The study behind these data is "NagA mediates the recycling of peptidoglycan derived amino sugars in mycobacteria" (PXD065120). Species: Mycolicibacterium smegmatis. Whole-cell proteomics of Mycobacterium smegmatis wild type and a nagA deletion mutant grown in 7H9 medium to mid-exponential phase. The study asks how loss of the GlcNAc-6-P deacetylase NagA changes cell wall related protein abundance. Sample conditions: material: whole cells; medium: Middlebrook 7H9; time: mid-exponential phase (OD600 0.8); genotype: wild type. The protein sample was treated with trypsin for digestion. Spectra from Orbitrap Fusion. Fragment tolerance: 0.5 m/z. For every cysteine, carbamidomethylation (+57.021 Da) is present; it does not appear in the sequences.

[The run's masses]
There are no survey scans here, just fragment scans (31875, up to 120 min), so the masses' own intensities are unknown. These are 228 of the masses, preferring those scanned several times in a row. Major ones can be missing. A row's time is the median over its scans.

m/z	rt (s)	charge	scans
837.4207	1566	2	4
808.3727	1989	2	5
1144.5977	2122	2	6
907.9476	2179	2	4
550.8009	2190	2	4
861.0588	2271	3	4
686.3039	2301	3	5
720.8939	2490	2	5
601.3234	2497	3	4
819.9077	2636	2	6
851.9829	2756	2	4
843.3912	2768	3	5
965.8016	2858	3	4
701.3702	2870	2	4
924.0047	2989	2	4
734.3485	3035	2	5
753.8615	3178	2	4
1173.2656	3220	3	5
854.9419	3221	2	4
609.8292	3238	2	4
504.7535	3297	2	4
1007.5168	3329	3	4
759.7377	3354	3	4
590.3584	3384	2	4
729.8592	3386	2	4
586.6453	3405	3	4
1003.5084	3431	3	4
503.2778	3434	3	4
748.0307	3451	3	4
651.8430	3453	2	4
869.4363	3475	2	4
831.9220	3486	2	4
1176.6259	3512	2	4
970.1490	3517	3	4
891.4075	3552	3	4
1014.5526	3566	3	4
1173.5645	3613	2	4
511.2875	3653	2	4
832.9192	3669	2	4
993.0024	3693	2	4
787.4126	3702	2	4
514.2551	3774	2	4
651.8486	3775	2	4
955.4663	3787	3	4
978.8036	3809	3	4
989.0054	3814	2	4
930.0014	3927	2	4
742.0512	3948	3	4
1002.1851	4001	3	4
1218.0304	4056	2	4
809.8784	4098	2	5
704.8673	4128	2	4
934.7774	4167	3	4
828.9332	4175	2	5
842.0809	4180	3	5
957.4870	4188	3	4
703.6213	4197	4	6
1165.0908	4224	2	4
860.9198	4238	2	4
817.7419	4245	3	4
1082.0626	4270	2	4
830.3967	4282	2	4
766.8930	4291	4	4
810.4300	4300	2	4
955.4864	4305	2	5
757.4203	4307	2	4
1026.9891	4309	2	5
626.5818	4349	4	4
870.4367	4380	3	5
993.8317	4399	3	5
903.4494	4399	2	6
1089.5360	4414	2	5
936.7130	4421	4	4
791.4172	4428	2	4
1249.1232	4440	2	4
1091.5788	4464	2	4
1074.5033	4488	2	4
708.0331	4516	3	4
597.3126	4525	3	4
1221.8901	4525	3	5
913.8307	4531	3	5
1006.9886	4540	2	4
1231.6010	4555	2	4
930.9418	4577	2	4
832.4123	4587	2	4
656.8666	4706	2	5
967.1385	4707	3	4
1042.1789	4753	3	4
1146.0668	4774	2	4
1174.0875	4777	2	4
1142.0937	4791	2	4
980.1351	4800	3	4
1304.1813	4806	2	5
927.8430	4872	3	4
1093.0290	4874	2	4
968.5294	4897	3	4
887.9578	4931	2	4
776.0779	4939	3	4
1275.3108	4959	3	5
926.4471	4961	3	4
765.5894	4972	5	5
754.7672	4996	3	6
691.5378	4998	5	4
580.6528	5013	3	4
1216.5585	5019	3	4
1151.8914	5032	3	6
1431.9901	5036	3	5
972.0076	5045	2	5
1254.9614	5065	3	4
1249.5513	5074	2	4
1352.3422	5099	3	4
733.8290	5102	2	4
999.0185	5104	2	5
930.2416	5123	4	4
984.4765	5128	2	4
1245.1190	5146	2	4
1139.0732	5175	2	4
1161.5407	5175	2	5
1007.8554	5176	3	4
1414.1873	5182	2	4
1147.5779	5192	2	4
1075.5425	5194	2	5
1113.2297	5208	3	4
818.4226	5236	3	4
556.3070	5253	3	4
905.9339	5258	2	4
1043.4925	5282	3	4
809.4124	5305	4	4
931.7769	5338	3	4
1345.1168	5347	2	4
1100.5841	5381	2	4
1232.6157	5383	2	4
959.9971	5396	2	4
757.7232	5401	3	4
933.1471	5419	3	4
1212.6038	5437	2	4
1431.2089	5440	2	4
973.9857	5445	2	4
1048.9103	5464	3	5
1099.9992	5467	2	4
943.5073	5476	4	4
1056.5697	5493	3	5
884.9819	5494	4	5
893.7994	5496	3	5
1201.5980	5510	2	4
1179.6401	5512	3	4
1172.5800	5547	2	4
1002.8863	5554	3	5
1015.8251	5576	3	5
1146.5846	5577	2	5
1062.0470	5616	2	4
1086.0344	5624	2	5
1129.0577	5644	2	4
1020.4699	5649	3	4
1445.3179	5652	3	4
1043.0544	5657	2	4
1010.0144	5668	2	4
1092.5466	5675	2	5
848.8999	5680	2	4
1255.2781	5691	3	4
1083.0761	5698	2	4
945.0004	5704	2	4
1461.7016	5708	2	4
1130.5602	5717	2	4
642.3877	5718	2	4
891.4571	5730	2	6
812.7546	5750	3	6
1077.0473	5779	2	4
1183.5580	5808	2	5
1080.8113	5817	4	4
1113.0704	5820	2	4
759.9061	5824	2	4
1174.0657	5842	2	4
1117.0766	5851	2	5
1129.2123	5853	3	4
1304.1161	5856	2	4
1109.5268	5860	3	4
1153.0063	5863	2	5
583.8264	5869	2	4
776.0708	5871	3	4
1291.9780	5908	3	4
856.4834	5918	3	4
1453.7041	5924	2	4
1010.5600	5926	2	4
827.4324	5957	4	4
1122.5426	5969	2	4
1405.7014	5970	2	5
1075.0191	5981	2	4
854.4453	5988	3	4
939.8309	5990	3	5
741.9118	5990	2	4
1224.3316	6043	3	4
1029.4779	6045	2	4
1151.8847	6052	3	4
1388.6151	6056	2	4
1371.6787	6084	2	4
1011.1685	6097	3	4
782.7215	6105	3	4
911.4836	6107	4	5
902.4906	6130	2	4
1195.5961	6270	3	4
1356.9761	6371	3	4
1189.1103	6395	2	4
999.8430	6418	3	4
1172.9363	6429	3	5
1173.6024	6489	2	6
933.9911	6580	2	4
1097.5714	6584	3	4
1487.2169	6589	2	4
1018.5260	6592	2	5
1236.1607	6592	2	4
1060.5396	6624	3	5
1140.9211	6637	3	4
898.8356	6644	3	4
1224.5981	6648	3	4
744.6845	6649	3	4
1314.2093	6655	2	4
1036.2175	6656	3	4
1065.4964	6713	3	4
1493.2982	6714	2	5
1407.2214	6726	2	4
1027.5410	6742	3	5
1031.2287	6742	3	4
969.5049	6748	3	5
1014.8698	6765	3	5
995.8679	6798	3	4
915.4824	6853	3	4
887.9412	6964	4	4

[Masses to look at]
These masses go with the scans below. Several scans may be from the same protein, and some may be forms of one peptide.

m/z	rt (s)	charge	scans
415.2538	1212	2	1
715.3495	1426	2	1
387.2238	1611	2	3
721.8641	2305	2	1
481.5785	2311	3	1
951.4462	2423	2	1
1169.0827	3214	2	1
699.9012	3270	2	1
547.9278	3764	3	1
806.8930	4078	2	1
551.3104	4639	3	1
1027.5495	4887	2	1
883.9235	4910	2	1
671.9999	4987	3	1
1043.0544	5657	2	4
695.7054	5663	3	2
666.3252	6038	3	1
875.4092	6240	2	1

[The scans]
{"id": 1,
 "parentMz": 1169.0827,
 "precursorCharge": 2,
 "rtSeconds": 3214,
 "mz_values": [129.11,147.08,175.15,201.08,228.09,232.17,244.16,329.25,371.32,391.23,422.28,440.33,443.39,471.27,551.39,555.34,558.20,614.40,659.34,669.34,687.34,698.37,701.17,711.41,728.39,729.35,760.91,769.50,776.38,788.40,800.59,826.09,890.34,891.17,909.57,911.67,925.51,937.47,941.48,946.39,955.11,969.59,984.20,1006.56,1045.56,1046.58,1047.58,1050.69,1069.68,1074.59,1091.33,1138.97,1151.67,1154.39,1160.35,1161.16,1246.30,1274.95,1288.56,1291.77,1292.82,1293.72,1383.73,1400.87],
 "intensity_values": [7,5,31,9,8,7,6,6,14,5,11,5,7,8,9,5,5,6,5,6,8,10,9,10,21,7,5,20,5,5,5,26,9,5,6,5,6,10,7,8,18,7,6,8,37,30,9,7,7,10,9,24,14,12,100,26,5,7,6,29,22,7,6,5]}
What each peak is:
m/z 1160.35: precursor-H2O²⁺
m/z 1045.56: y9-H2O
m/z 175.15: y1
m/z 826.09: y14²⁺
m/z 728.39: y6
m/z 769.50: y13²⁺
m/z 955.11: y16²⁺
m/z 371.32: y3
m/z 1074.59: b9
m/z 711.41: y6-NH3
m/z 937.47: b8
m/z 890.34: y15²⁺
m/z 201.08: b2
m/z 701.17: y12²⁺
m/z 687.34: b6
m/z 1006.56: y8
m/z 729.35: y6 iso1
m/z 669.34: b6-H2O
m/z 614.40: y5
m/z 1383.73: y12-NH3
m/z 909.57: a8
m/z 659.34: a6
m/z 558.20: b5
m/z 1400.87: y12
Interpretation: SLVEEELHHLSGYDNSRPVR
ID confidence: high, 99%
Also possible: none
Protein: Trehalase (MSMEG_4535, A0R0W9)

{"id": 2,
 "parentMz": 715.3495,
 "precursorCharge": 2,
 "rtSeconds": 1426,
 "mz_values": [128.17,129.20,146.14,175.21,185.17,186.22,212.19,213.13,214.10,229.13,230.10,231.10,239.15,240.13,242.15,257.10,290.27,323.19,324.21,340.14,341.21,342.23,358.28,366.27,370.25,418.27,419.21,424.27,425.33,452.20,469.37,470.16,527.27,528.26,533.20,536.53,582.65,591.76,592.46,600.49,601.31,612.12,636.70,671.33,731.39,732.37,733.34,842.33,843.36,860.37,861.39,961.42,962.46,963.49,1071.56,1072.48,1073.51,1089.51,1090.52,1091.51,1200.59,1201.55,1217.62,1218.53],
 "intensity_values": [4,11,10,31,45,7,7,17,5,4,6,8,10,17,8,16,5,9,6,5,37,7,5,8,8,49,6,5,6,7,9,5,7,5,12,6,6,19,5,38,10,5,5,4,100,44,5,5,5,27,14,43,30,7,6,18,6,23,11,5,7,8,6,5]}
What each peak is:
m/z 731.39: y7
m/z 418.27: y4
m/z 185.17: a2
m/z 732.37: y7 iso1
m/z 961.42: y9
m/z 600.49: y11-H2O²⁺
m/z 341.21: b3
m/z 175.21: y1
m/z 962.46: y9 iso1
m/z 860.37: y8
m/z 1089.51: y10
m/z 1072.48: y10-NH3
m/z 213.13: b2
m/z 861.39: y8 iso1
m/z 533.20: y5
m/z 1090.52: y10 iso1
m/z 323.19: b3-H2O
m/z 469.37: b4
m/z 366.27: y7²⁺
m/z 1200.59: y11-NH3
m/z 452.20: b4-NH3
m/z 1071.56: y10-H2O
m/z 1073.51: y10-NH3 iso1
m/z 1217.62: y11
m/z 419.21: y4 iso1
m/z 290.27: y2
m/z 843.36: y8-NH3
m/z 842.33: y8-H2O
m/z 1218.53: y11 iso1
Interpretation: VLQQTEPTDGADR
ID confidence: high, 99%
Also possible: none
Protein: Trehalase (MSMEG_4535, A0R0W9)

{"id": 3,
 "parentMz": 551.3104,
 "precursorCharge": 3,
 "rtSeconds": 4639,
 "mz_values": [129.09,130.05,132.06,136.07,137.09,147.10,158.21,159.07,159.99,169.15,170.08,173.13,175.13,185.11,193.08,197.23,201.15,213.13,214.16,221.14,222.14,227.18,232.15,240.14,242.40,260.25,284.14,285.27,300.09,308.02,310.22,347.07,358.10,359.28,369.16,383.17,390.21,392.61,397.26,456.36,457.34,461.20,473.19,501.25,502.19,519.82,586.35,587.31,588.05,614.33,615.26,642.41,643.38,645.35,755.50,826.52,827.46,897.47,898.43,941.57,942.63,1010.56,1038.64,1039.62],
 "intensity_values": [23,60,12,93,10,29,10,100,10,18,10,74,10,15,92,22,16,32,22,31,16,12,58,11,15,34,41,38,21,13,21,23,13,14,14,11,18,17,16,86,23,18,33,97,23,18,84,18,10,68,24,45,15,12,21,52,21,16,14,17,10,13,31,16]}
What each peak is:
m/z 159.07: immonium W
m/z 501.25: b4
m/z 456.36: y4
m/z 614.33: b5
m/z 826.52: y7
m/z 642.41: y5
m/z 260.25: y2
m/z 1038.64: y9
m/z 147.10: y1
m/z 615.26: b5 iso1
m/z 129.09: y1-H2O
m/z 457.34: y4 iso1
m/z 502.19: b4 iso1
m/z 827.46: y7 iso1
m/z 755.50: y6
m/z 519.82: y9²⁺
m/z 941.57: y8
m/z 1039.62: y9 iso1
m/z 897.47: b8
m/z 643.38: y5 iso1
m/z 359.28: y3
m/z 1010.56: b9
m/z 942.63: y8 iso1
Interpretation: SREQIPDALWPVLK
ID confidence: high, 99%
Also possible: none
Protein: Trehalase (MSMEG_4535, A0R0W9)

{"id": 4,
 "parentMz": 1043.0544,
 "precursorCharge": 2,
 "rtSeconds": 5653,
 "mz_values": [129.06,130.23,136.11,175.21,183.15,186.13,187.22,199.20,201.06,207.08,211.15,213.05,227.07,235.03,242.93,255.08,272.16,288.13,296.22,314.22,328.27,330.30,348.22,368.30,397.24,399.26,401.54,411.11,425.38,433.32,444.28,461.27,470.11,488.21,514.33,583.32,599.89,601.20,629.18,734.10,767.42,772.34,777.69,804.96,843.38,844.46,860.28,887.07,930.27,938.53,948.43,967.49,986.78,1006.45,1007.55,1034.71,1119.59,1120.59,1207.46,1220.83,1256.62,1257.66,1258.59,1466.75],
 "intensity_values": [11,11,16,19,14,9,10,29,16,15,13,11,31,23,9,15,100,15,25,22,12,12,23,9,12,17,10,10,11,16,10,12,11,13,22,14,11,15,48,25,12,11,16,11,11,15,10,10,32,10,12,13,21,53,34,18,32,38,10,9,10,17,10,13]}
What each peak is:
m/z 272.16: y2
m/z 1006.45: y8
m/z 629.18: y10²⁺
m/z 1007.55: y8 iso1
m/z 930.27: y16²⁺
m/z 1119.59: y9
m/z 227.07: b2
m/z 199.20: a2
m/z 734.10: y12²⁺
m/z 296.22: b3-H2O
m/z 314.22: b3
m/z 514.33: y4 or b5-H2O
m/z 986.78: y17²⁺
m/z 175.21: y1
m/z 433.32: a4
m/z 136.11: immonium Y
m/z 1466.75: y12
m/z 461.27: b4
m/z 843.38: y7
m/z 772.34: y6
m/z 938.53: a9
m/z 1256.62: y10
Interpretation: LLSFASPLHLYAEEIEPR
ID confidence: high, 99%
Also possible: none
Protein: Trehalase (MSMEG_4535, A0R0W9)

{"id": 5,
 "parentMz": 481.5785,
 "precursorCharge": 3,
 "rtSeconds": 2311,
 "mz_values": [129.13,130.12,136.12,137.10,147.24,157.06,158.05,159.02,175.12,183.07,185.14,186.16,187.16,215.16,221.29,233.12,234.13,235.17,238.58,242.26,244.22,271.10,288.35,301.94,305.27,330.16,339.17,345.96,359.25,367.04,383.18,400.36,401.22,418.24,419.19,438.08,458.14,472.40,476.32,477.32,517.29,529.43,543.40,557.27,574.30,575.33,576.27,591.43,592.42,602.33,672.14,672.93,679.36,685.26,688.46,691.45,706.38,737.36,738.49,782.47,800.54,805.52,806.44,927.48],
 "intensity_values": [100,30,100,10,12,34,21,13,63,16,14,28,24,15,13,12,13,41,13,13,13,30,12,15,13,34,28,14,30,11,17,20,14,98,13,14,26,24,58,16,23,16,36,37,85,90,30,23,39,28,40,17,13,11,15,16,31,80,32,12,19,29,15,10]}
What each peak is:
m/z 136.12: immonium Y
m/z 418.24: y4
m/z 575.33: b5
m/z 574.30: y6
m/z 737.36: y7
m/z 175.12: y1
m/z 476.32: b4
m/z 235.17: b2
m/z 330.16: b3-H2O
m/z 157.06: y1-H2O
m/z 738.49: y7 iso1
m/z 706.38: b6
m/z 576.27: b5 iso1
m/z 517.29: y5
m/z 477.32: b4 iso1
m/z 419.19: y4 iso1
m/z 238.58: b4²⁺
Interpretation: HPLQVMYGVGGER
ID confidence: high, 99%
Also possible: none
Protein: Trehalase (MSMEG_4535, A0R0W9)

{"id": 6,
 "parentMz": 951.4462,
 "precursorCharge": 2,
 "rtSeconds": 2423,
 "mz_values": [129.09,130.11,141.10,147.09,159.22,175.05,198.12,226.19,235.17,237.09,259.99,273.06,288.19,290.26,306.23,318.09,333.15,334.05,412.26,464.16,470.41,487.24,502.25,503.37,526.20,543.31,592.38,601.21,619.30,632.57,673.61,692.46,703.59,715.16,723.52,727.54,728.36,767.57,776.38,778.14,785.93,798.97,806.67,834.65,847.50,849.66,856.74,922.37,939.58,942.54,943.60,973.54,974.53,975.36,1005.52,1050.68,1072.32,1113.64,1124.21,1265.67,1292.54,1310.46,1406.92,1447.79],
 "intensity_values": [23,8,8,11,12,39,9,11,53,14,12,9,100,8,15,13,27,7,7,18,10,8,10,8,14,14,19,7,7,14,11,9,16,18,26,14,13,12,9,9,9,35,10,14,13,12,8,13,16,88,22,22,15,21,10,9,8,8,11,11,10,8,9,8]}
What each peak is:
m/z 288.19: b3-H2O
m/z 942.54: precursor-H2O²⁺
m/z 235.17: b2
m/z 798.97: y13²⁺
m/z 333.15: y2
m/z 129.09: y1-H2O
m/z 592.38: y4
m/z 464.16: y3
m/z 306.23: b3
m/z 632.57: b6
m/z 834.65: y14²⁺
m/z 159.22: immonium W
m/z 767.57: a7
m/z 849.66: y7
m/z 147.09: y1
m/z 1292.54: b12-H2O
m/z 1310.46: b12
Interpretation: HPAPQTYEEAADKMWK
ID confidence: high, 99%
Also possible: none
Protein: Trehalase (MSMEG_4535, A0R0W9)

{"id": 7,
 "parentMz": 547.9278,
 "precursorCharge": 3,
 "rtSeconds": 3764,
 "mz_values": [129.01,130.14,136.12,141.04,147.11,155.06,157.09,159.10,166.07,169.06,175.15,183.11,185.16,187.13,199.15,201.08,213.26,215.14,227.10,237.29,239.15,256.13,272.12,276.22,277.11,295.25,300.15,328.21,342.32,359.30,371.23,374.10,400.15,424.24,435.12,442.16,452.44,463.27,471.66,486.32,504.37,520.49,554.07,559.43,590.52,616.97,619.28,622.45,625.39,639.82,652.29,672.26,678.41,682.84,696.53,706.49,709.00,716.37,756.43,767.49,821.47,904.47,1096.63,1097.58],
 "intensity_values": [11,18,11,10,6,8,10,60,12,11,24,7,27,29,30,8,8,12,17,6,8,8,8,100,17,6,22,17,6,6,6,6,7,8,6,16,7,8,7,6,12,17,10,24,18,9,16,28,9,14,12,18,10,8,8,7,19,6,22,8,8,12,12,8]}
What each peak is:
m/z 276.22: y2
m/z 159.10: immonium W
m/z 187.13: b2
m/z 622.45: y10²⁺
m/z 175.15: y1
m/z 756.43: y6
m/z 300.15: b3
m/z 520.49: y8²⁺
m/z 619.28: y5
m/z 1096.63: y9
m/z 504.37: y4
m/z 169.06: b2-H2O
m/z 157.09: y1-H2O
m/z 272.12: a3
m/z 1097.58: y9 iso1
m/z 471.66: y7²⁺
m/z 486.32: y4-H2O
m/z 371.23: a4
Interpretation: DALVM(ox)GPWHDIDTR
ID confidence: high, 99%
Also possible: none
Protein: Trehalase (MSMEG_4535, A0R0W9)

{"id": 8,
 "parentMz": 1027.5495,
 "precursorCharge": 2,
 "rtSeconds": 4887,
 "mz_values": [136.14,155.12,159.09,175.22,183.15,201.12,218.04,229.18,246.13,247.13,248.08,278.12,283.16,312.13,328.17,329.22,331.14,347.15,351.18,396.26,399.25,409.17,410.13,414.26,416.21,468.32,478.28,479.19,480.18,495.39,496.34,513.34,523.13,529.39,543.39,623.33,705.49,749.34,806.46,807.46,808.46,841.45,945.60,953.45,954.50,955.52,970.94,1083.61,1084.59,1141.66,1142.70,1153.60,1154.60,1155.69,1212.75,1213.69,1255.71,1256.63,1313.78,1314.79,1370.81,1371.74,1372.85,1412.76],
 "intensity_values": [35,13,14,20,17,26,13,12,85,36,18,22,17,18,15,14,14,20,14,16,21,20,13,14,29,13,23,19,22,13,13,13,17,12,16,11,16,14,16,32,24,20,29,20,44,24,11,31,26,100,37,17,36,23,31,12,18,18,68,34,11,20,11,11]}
What each peak is:
m/z 1141.66: y11
m/z 246.13: a3
m/z 1313.78: y13
m/z 1142.70: y11 iso1
m/z 136.14: immonium Y
m/z 1314.79: y13 iso1
m/z 1212.75: y12
m/z 945.60: y9
m/z 175.22: y1
m/z 543.39: y5
m/z 159.09: b2
m/z 331.14: b4
m/z 513.34: a6
m/z 468.32: y4-H2O
m/z 1213.69: y12 iso1
m/z 1412.76: y14
Interpretation: ASDGPLTVTAPVPYAAGPTLR
ID confidence: high, 99%
Also possible: none
Protein: Trehalase (MSMEG_4535, A0R0W9)

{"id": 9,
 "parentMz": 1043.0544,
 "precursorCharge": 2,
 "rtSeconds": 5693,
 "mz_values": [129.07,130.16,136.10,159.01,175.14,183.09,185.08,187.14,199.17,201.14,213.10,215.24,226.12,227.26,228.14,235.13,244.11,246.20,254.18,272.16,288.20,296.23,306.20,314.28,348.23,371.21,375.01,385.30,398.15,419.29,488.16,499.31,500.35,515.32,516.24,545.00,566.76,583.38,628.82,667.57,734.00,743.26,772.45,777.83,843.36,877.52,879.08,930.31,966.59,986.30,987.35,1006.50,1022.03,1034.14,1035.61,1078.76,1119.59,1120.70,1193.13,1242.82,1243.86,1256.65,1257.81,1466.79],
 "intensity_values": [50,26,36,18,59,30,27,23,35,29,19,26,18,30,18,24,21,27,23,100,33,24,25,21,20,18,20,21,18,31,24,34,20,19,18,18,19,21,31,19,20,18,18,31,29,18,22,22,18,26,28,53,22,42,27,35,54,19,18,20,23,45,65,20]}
Same precursor as scan 4. The peaks in common include scan 4's y6, y7, y8, y9, y10, y10²⁺, y12 and y12²⁺.
What each peak is:
m/z 272.16: y2
m/z 175.14: y1
m/z 1119.59: y9
m/z 1006.50: y8
m/z 1256.65: y10
m/z 1034.14: precursor-H2O²⁺
m/z 136.10: immonium Y
m/z 199.17: a2
m/z 777.83: y13²⁺
m/z 628.82: y10²⁺
m/z 227.26: b2
m/z 843.36: y7
m/z 296.23: b3-H2O
m/z 254.18: y2-H2O
m/z 314.28: b3
m/z 1466.79: y12
m/z 734.00: y12²⁺
m/z 1242.82: b11
m/z 515.32: b5-NH3
m/z 1120.70: y9 iso1
m/z 772.45: y6
m/z 966.59: b9
Interpretation: LLSFASPLHLYAEEIEPR
ID confidence: high, 99%
Also possible: none
Protein: Trehalase (MSMEG_4535, A0R0W9)

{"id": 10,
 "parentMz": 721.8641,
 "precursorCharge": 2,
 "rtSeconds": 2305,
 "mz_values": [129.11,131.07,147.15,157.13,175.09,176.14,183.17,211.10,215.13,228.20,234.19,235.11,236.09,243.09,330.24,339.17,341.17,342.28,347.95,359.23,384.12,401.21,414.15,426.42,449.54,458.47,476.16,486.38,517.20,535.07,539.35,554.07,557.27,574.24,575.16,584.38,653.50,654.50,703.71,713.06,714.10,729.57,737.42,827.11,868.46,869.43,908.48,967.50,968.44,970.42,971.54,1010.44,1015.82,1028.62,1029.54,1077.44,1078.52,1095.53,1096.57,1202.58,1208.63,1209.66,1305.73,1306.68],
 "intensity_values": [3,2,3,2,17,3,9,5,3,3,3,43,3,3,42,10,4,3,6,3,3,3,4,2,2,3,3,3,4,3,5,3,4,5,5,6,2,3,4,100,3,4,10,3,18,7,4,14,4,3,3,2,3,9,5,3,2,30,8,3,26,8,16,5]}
Same neutral mass as scan 5, in a different charge state and at about the same time. The peaks in common include scan 5's b2, b4, y1, y5, y6 and y7.
What each peak is:
m/z 713.06: precursor-H2O²⁺
m/z 235.11: b2
m/z 330.24: b3-H2O
m/z 1095.53: y10
m/z 1208.63: y11
m/z 868.46: y8
m/z 175.09: y1
m/z 1305.73: y12
m/z 967.50: y9
m/z 737.42: y7
m/z 1209.66: y11 iso1
m/z 1096.57: y10 iso1
m/z 869.43: b7
m/z 1306.68: y12 iso1
m/z 574.24: y6
m/z 908.48: b8-H2O
m/z 517.20: y5
m/z 968.44: y9 iso1
m/z 401.21: y4-NH3
m/z 476.16: b4
m/z 1077.44: y10-H2O
m/z 157.13: y1-H2O
m/z 653.50: y12²⁺
Interpretation: HPLQVMYGVGGER
ID confidence: high, 99%
Also possible: none
Protein: Trehalase (MSMEG_4535, A0R0W9)

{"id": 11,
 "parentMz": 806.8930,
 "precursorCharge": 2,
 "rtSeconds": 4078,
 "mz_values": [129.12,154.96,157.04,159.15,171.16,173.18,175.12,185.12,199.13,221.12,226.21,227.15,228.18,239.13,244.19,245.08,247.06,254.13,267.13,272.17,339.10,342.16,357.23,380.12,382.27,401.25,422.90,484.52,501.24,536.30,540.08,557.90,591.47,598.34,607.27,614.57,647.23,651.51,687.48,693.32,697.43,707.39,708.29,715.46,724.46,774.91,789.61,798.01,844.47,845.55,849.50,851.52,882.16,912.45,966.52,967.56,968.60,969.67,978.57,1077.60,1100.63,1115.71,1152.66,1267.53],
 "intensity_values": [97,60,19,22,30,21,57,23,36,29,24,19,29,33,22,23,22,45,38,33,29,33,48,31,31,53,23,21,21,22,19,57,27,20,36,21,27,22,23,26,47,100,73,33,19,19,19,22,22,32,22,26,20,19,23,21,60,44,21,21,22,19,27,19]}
What each peak is:
m/z 175.12: y1
m/z 401.25: y3
m/z 199.13: b2
m/z 171.16: a2
m/z 647.23: b5
m/z 1152.66: y9
m/z 851.52: y7
m/z 966.52: y8
m/z 798.01: precursor-H2O²⁺
m/z 651.51: y5
m/z 159.15: immonium W
m/z 1267.53: y10
m/z 157.04: y1-H2O
Interpretation: TPM(ox)DWDAEHILLR
ID confidence: high, 99%
Also possible: none
Protein: Trehalase (MSMEG_4535, A0R0W9)

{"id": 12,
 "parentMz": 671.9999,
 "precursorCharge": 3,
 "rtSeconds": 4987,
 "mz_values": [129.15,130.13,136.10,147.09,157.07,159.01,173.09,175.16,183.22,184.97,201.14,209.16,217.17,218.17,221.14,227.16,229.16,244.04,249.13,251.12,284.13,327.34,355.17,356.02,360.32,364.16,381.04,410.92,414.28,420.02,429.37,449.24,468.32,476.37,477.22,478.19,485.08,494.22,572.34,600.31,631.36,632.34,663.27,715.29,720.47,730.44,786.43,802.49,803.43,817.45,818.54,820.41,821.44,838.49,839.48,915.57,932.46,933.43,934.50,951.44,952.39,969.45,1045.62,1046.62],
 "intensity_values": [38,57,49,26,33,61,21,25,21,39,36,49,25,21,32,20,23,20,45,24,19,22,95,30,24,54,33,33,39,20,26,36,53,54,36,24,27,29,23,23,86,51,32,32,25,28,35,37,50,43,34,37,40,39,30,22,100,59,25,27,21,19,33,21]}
What each peak is:
m/z 932.46: y8
m/z 355.17: y3
m/z 631.36: y5
m/z 159.01: immonium W
m/z 933.43: y8 iso1
m/z 364.16: b3-NH3
m/z 468.32: y4
m/z 136.10: immonium Y
m/z 249.13: b2-NH3
m/z 817.45: y7
m/z 838.49: b7
m/z 129.15: y1-H2O
m/z 820.41: b7-H2O
m/z 1045.62: y9
m/z 356.02: y3 iso1
m/z 494.22: b4
m/z 730.44: y6
m/z 951.44: b8-H2O
m/z 485.08: b8²⁺
m/z 147.09: y1
m/z 1046.62: y9 iso1
m/z 952.39: b8-H2O iso1
m/z 218.17: y2
m/z 420.02: b7²⁺
m/z 969.45: b8
Interpretation: QHDIWGTMLDSVYLHAK
ID confidence: high, 99%
Also possible: none
Protein: Trehalase (MSMEG_4535, A0R0W9)

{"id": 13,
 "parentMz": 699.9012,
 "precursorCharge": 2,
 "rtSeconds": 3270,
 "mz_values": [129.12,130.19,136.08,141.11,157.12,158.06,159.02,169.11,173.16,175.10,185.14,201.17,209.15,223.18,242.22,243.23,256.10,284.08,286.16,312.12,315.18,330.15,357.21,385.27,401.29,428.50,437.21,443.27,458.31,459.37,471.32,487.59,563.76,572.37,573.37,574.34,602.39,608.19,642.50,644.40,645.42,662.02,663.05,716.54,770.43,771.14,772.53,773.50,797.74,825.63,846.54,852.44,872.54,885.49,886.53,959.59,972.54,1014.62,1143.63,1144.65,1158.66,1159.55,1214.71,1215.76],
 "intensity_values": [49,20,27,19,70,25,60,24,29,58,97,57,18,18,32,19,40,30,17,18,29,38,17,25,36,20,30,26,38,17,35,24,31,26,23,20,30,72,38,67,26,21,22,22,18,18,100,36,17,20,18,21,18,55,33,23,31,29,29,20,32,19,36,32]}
What each peak is:
m/z 772.53: y7
m/z 185.14: b2
m/z 608.19: y11²⁺
m/z 157.12: a2 or y1-H2O
m/z 644.40: y6
m/z 175.10: y1
m/z 885.49: y8
m/z 256.10: b3
m/z 458.31: y4
m/z 773.50: y7 iso1
m/z 1214.71: y11
m/z 471.32: b9²⁺
m/z 886.53: y8 iso1
m/z 1215.76: y11 iso1
m/z 1014.62: y9
m/z 1143.63: y10
m/z 443.27: y8²⁺
m/z 572.37: y10²⁺
m/z 645.42: y6 iso1
m/z 385.27: b4
m/z 573.37: y5
m/z 1144.65: y10 iso1
m/z 357.21: a4
Interpretation: AIAEEIKADVLAR
ID confidence: high, 99%
Also possible: none
Protein: Trehalase (MSMEG_4535, A0R0W9)

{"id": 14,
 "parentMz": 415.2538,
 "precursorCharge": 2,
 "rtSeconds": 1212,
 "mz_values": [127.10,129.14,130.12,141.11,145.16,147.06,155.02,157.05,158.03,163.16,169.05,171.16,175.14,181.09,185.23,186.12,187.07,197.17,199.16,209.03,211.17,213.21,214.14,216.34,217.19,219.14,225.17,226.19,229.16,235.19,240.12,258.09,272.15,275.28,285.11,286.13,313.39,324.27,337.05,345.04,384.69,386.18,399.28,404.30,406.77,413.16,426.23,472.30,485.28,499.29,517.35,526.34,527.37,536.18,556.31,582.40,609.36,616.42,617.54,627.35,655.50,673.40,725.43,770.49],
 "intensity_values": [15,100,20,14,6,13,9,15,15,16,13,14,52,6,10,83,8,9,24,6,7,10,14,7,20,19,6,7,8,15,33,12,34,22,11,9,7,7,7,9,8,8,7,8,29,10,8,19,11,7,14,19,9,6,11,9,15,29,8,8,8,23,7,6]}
What each peak is:
m/z 129.14: a1
m/z 186.12: a2
m/z 175.14: y1
m/z 616.42: y5
m/z 673.40: y6
m/z 517.35: y4
m/z 214.14: b2
m/z 285.11: y2-H2O or a3
m/z 197.17: b2-NH3
m/z 617.54: y5 iso1
m/z 404.30: y3
m/z 426.23: b4
m/z 627.35: a6
m/z 386.18: y3-H2O
m/z 499.29: y4-H2O
Interpretation: RGVLTQR
ID confidence: high, 99%
Also possible: none
Protein: Trehalase (MSMEG_4535, A0R0W9)

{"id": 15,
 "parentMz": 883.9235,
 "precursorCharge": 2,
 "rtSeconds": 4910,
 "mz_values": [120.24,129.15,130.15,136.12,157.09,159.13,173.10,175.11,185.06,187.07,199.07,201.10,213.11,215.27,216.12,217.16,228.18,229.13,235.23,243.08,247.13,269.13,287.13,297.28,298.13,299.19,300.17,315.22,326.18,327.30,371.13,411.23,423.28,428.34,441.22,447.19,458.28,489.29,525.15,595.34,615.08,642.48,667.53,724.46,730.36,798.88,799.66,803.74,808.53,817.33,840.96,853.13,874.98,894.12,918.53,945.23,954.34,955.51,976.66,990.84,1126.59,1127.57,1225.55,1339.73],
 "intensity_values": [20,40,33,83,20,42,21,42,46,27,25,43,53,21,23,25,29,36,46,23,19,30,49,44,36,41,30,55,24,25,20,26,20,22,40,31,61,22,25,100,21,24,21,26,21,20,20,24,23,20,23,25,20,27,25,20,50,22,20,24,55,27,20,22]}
What each peak is:
m/z 595.34: y4
m/z 458.28: y3
m/z 1126.59: y9
m/z 315.22: b2
m/z 954.34: y7
m/z 287.13: a2
m/z 159.13: immonium W
m/z 175.11: y1
m/z 441.22: y3-NH3
m/z 1127.57: y9 iso1
m/z 411.23: b3-NH3
m/z 955.51: y7 iso1
m/z 1339.73: y11
m/z 428.34: b3
m/z 120.24: immonium F
m/z 874.98: precursor-H2O²⁺
m/z 157.09: y1-H2O
m/z 1225.55: y10
Interpretation: QWINVGDFPDHPWR
ID confidence: high, 99%
Also possible: none
Protein: Trehalase (MSMEG_4535, A0R0W9)

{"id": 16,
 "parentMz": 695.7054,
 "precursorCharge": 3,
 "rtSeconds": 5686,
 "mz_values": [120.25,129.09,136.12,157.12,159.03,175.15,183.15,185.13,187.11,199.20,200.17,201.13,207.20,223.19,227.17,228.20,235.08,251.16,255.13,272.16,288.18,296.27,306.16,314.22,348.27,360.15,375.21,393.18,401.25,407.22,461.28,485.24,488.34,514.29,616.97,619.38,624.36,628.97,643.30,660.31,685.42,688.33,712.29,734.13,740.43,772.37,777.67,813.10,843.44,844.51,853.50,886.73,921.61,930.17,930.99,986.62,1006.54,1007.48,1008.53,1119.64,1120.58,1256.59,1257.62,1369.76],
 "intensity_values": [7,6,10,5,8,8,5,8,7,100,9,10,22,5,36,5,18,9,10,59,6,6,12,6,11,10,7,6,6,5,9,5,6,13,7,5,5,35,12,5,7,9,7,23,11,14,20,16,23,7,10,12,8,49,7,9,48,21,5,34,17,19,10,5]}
Same neutral mass as scan 4, at another charge. Recurring here: scan 4's y7, y8, y9, y10, y10²⁺, y12²⁺, y16²⁺ and y17²⁺.
What each peak is:
m/z 199.20: a2
m/z 272.16: y2
m/z 930.17: y16²⁺
m/z 1006.54: y8
m/z 227.17: b2
m/z 628.97: y10²⁺
m/z 1119.64: y9
m/z 734.13: y12²⁺
m/z 843.44: y7
m/z 1007.48: y8 iso1
m/z 777.67: y13²⁺ or b14-H2O²⁺
m/z 1256.59: y10
m/z 1120.58: y9 iso1
m/z 813.10: y14²⁺
m/z 772.37: y6
m/z 514.29: y4
m/z 643.30: y5
m/z 886.73: y15²⁺
m/z 201.13: y3²⁺
m/z 136.12: immonium Y
m/z 1257.62: y10 iso1
m/z 255.13: y2-NH3
m/z 986.62: y17²⁺
m/z 461.28: b4
m/z 688.33: a7
m/z 175.15: y1
m/z 844.51: y7 iso1
m/z 685.42: y11²⁺
m/z 314.22: b3
m/z 296.27: b3-H2O
m/z 401.25: y3
m/z 157.12: y1-H2O
m/z 1369.76: y11
m/z 619.38: b6
Interpretation: LLSFASPLHLYAEEIEPR
ID confidence: high, 99%
Also possible: none
Protein: Trehalase (MSMEG_4535, A0R0W9)

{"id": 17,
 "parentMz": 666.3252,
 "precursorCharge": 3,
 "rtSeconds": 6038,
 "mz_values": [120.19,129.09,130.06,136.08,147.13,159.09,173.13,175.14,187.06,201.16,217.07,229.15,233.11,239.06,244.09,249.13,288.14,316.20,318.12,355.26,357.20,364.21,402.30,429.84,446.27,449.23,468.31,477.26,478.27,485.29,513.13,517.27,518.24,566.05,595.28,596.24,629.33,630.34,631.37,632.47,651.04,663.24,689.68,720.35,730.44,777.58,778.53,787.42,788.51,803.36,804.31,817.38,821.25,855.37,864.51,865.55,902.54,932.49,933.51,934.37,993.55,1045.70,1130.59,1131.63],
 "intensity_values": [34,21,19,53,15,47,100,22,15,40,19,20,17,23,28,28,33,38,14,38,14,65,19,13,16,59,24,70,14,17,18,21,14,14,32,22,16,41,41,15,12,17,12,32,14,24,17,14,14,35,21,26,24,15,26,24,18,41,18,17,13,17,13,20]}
Against scan 12, this peptide measures about 17.02 Da lighter. Recurring here: scan 12's y1, y3, y4, y5, y6, y8 and y9. Moved by the same mass: that scan's b4 to 477.26.
What each peak is:
m/z 477.26: b4
m/z 364.21: b3
m/z 449.23: a4
m/z 136.08: immonium Y
m/z 159.09: immonium W
m/z 631.37: y5
m/z 932.49: y8
m/z 201.16: y2-NH3
m/z 355.26: y3
m/z 316.20: y5²⁺
m/z 803.36: b7-H2O
m/z 720.35: b6
m/z 249.13: b2
m/z 817.38: y7 or y14²⁺
m/z 468.31: y4
m/z 239.06: b4²⁺
m/z 129.09: y1-H2O
m/z 933.51: y8 iso1
m/z 663.24: b5
m/z 1045.70: y9
m/z 147.13: y1
m/z 632.47: y5 iso1
m/z 730.44: y6
m/z 478.27: b4 iso1
Interpretation: (pyro)-QHDIWGTMLDSVYLHAK
ID confidence: high, 99%
Also possible: none
Protein: Trehalase (MSMEG_4535, A0R0W9)

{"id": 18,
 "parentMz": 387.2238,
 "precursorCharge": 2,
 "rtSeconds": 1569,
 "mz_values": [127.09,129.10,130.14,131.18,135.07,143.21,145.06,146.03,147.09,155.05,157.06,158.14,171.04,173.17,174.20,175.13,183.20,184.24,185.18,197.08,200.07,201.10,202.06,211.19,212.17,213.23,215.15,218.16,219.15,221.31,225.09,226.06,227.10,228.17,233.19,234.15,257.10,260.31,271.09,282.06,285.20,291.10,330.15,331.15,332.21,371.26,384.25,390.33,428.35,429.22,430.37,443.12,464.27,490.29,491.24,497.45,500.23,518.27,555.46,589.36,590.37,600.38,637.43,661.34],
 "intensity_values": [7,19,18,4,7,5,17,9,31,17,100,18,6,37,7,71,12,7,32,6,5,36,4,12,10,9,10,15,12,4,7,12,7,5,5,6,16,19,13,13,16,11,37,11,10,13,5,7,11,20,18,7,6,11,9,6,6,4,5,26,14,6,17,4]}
Against scan 13, this peptide measures about 625.35 Da lighter. Recurring here: that scan's b2. Moved by the same mass: scan 13's y7 to 147.09 (y1 here), y8 to 260.31 (y2 here), y10 to 518.27 (y4 here), y11 to 589.36 (y5 here).
What each peak is:
m/z 157.06: a2
m/z 185.18: b2
m/z 147.09: y1
m/z 589.36: y5
m/z 260.31: y2
m/z 129.10: y1-H2O
m/z 371.26: y3-H2O
m/z 500.23: y4-H2O
m/z 518.27: y4
Interpretation: AIAEEIK
ID confidence: fairly high, 85%
Also possible: something else - very low, 15%
Protein: Trehalase (MSMEG_4535, A0R0W9)

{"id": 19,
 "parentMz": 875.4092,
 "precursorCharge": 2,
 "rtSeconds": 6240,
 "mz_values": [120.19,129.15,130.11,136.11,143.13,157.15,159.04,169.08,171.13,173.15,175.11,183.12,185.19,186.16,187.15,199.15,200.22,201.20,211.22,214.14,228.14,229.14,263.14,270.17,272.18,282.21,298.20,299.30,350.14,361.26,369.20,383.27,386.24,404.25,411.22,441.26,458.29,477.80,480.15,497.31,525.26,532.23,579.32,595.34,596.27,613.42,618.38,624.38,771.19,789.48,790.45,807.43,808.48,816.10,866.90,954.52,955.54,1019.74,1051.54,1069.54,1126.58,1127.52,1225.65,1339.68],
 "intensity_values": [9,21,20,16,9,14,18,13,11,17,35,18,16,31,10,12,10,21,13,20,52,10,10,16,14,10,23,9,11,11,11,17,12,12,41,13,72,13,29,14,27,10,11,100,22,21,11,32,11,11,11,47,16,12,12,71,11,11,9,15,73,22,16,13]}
Compared with scan 15, this peptide measures about 17.03 Da lighter. Recurring here: that scan's y1, y3, y4, y7, y9, y10 and y11. Moved by the same mass: that scan's b2 to 298.20, b3 to 411.22.
What each peak is:
m/z 595.34: y4
m/z 1126.58: y9
m/z 458.29: y3
m/z 954.52: y7
m/z 807.43: y6
m/z 411.22: b3
m/z 175.11: y1
m/z 624.38: b5
m/z 525.26: b4
m/z 298.20: b2
m/z 1127.52: y9 iso1
m/z 596.27: y4 iso1
m/z 613.42: y10²⁺
m/z 159.04: immonium W
m/z 383.27: a3
m/z 808.48: y6 iso1
m/z 1225.65: y10
m/z 270.17: a2
m/z 1069.54: y8
m/z 157.15: y1-H2O
m/z 497.31: a4
m/z 441.26: y3-NH3
m/z 477.80: y7²⁺
m/z 1339.68: y11
m/z 955.54: y7 iso1
m/z 361.26: y2
m/z 1051.54: y8-H2O
m/z 120.19: immonium F
Interpretation: (pyro)-QWINVGDFPDHPWR
ID confidence: high, 99%
Also possible: none
Protein: Trehalase (MSMEG_4535, A0R0W9)

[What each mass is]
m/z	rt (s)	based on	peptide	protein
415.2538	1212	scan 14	RGVLTQR	MSMEG_4535
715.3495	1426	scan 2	VLQQTEPTDGADR	MSMEG_4535
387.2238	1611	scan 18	AIAEEIK	MSMEG_4535
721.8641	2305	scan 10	HPLQVMYGVGGER	MSMEG_4535
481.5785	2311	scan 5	HPLQVMYGVGGER	MSMEG_4535
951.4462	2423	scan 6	HPAPQTYEEAADKMWK	MSMEG_4535
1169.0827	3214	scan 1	SLVEEELHHLSGYDNSRPVR	MSMEG_4535
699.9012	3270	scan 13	AIAEEIKADVLAR	MSMEG_4535
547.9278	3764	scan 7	DALVM(ox)GPWHDIDTR	MSMEG_4535
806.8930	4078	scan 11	TPM(ox)DWDAEHILLR	MSMEG_4535
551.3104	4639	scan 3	SREQIPDALWPVLK	MSMEG_4535
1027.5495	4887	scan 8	ASDGPLTVTAPVPYAAGPTLR	MSMEG_4535
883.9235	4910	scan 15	QWINVGDFPDHPWR	MSMEG_4535
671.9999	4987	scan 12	QHDIWGTMLDSVYLHAK	MSMEG_4535
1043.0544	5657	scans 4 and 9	LLSFASPLHLYAEEIEPR	MSMEG_4535
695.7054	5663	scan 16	LLSFASPLHLYAEEIEPR	MSMEG_4535
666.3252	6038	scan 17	(pyro)-QHDIWGTMLDSVYLHAK	MSMEG_4535
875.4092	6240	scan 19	(pyro)-QWINVGDFPDHPWR	MSMEG_4535

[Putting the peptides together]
- Scans 1, 2, 3, 4, 5, 6, 7, 8, 9, 10, 11, 12, 13, 14, 15, 16, 17, 18 and 19: 14 peptides of Trehalase (MSMEG_4535, A0R0W9). These scans cover residues 2-14, 16-36, 125-138, 145-157, 245-260, 267-280, 364-396, 406-436, 495-507, 512-518 and 607-624 of its 668 residues.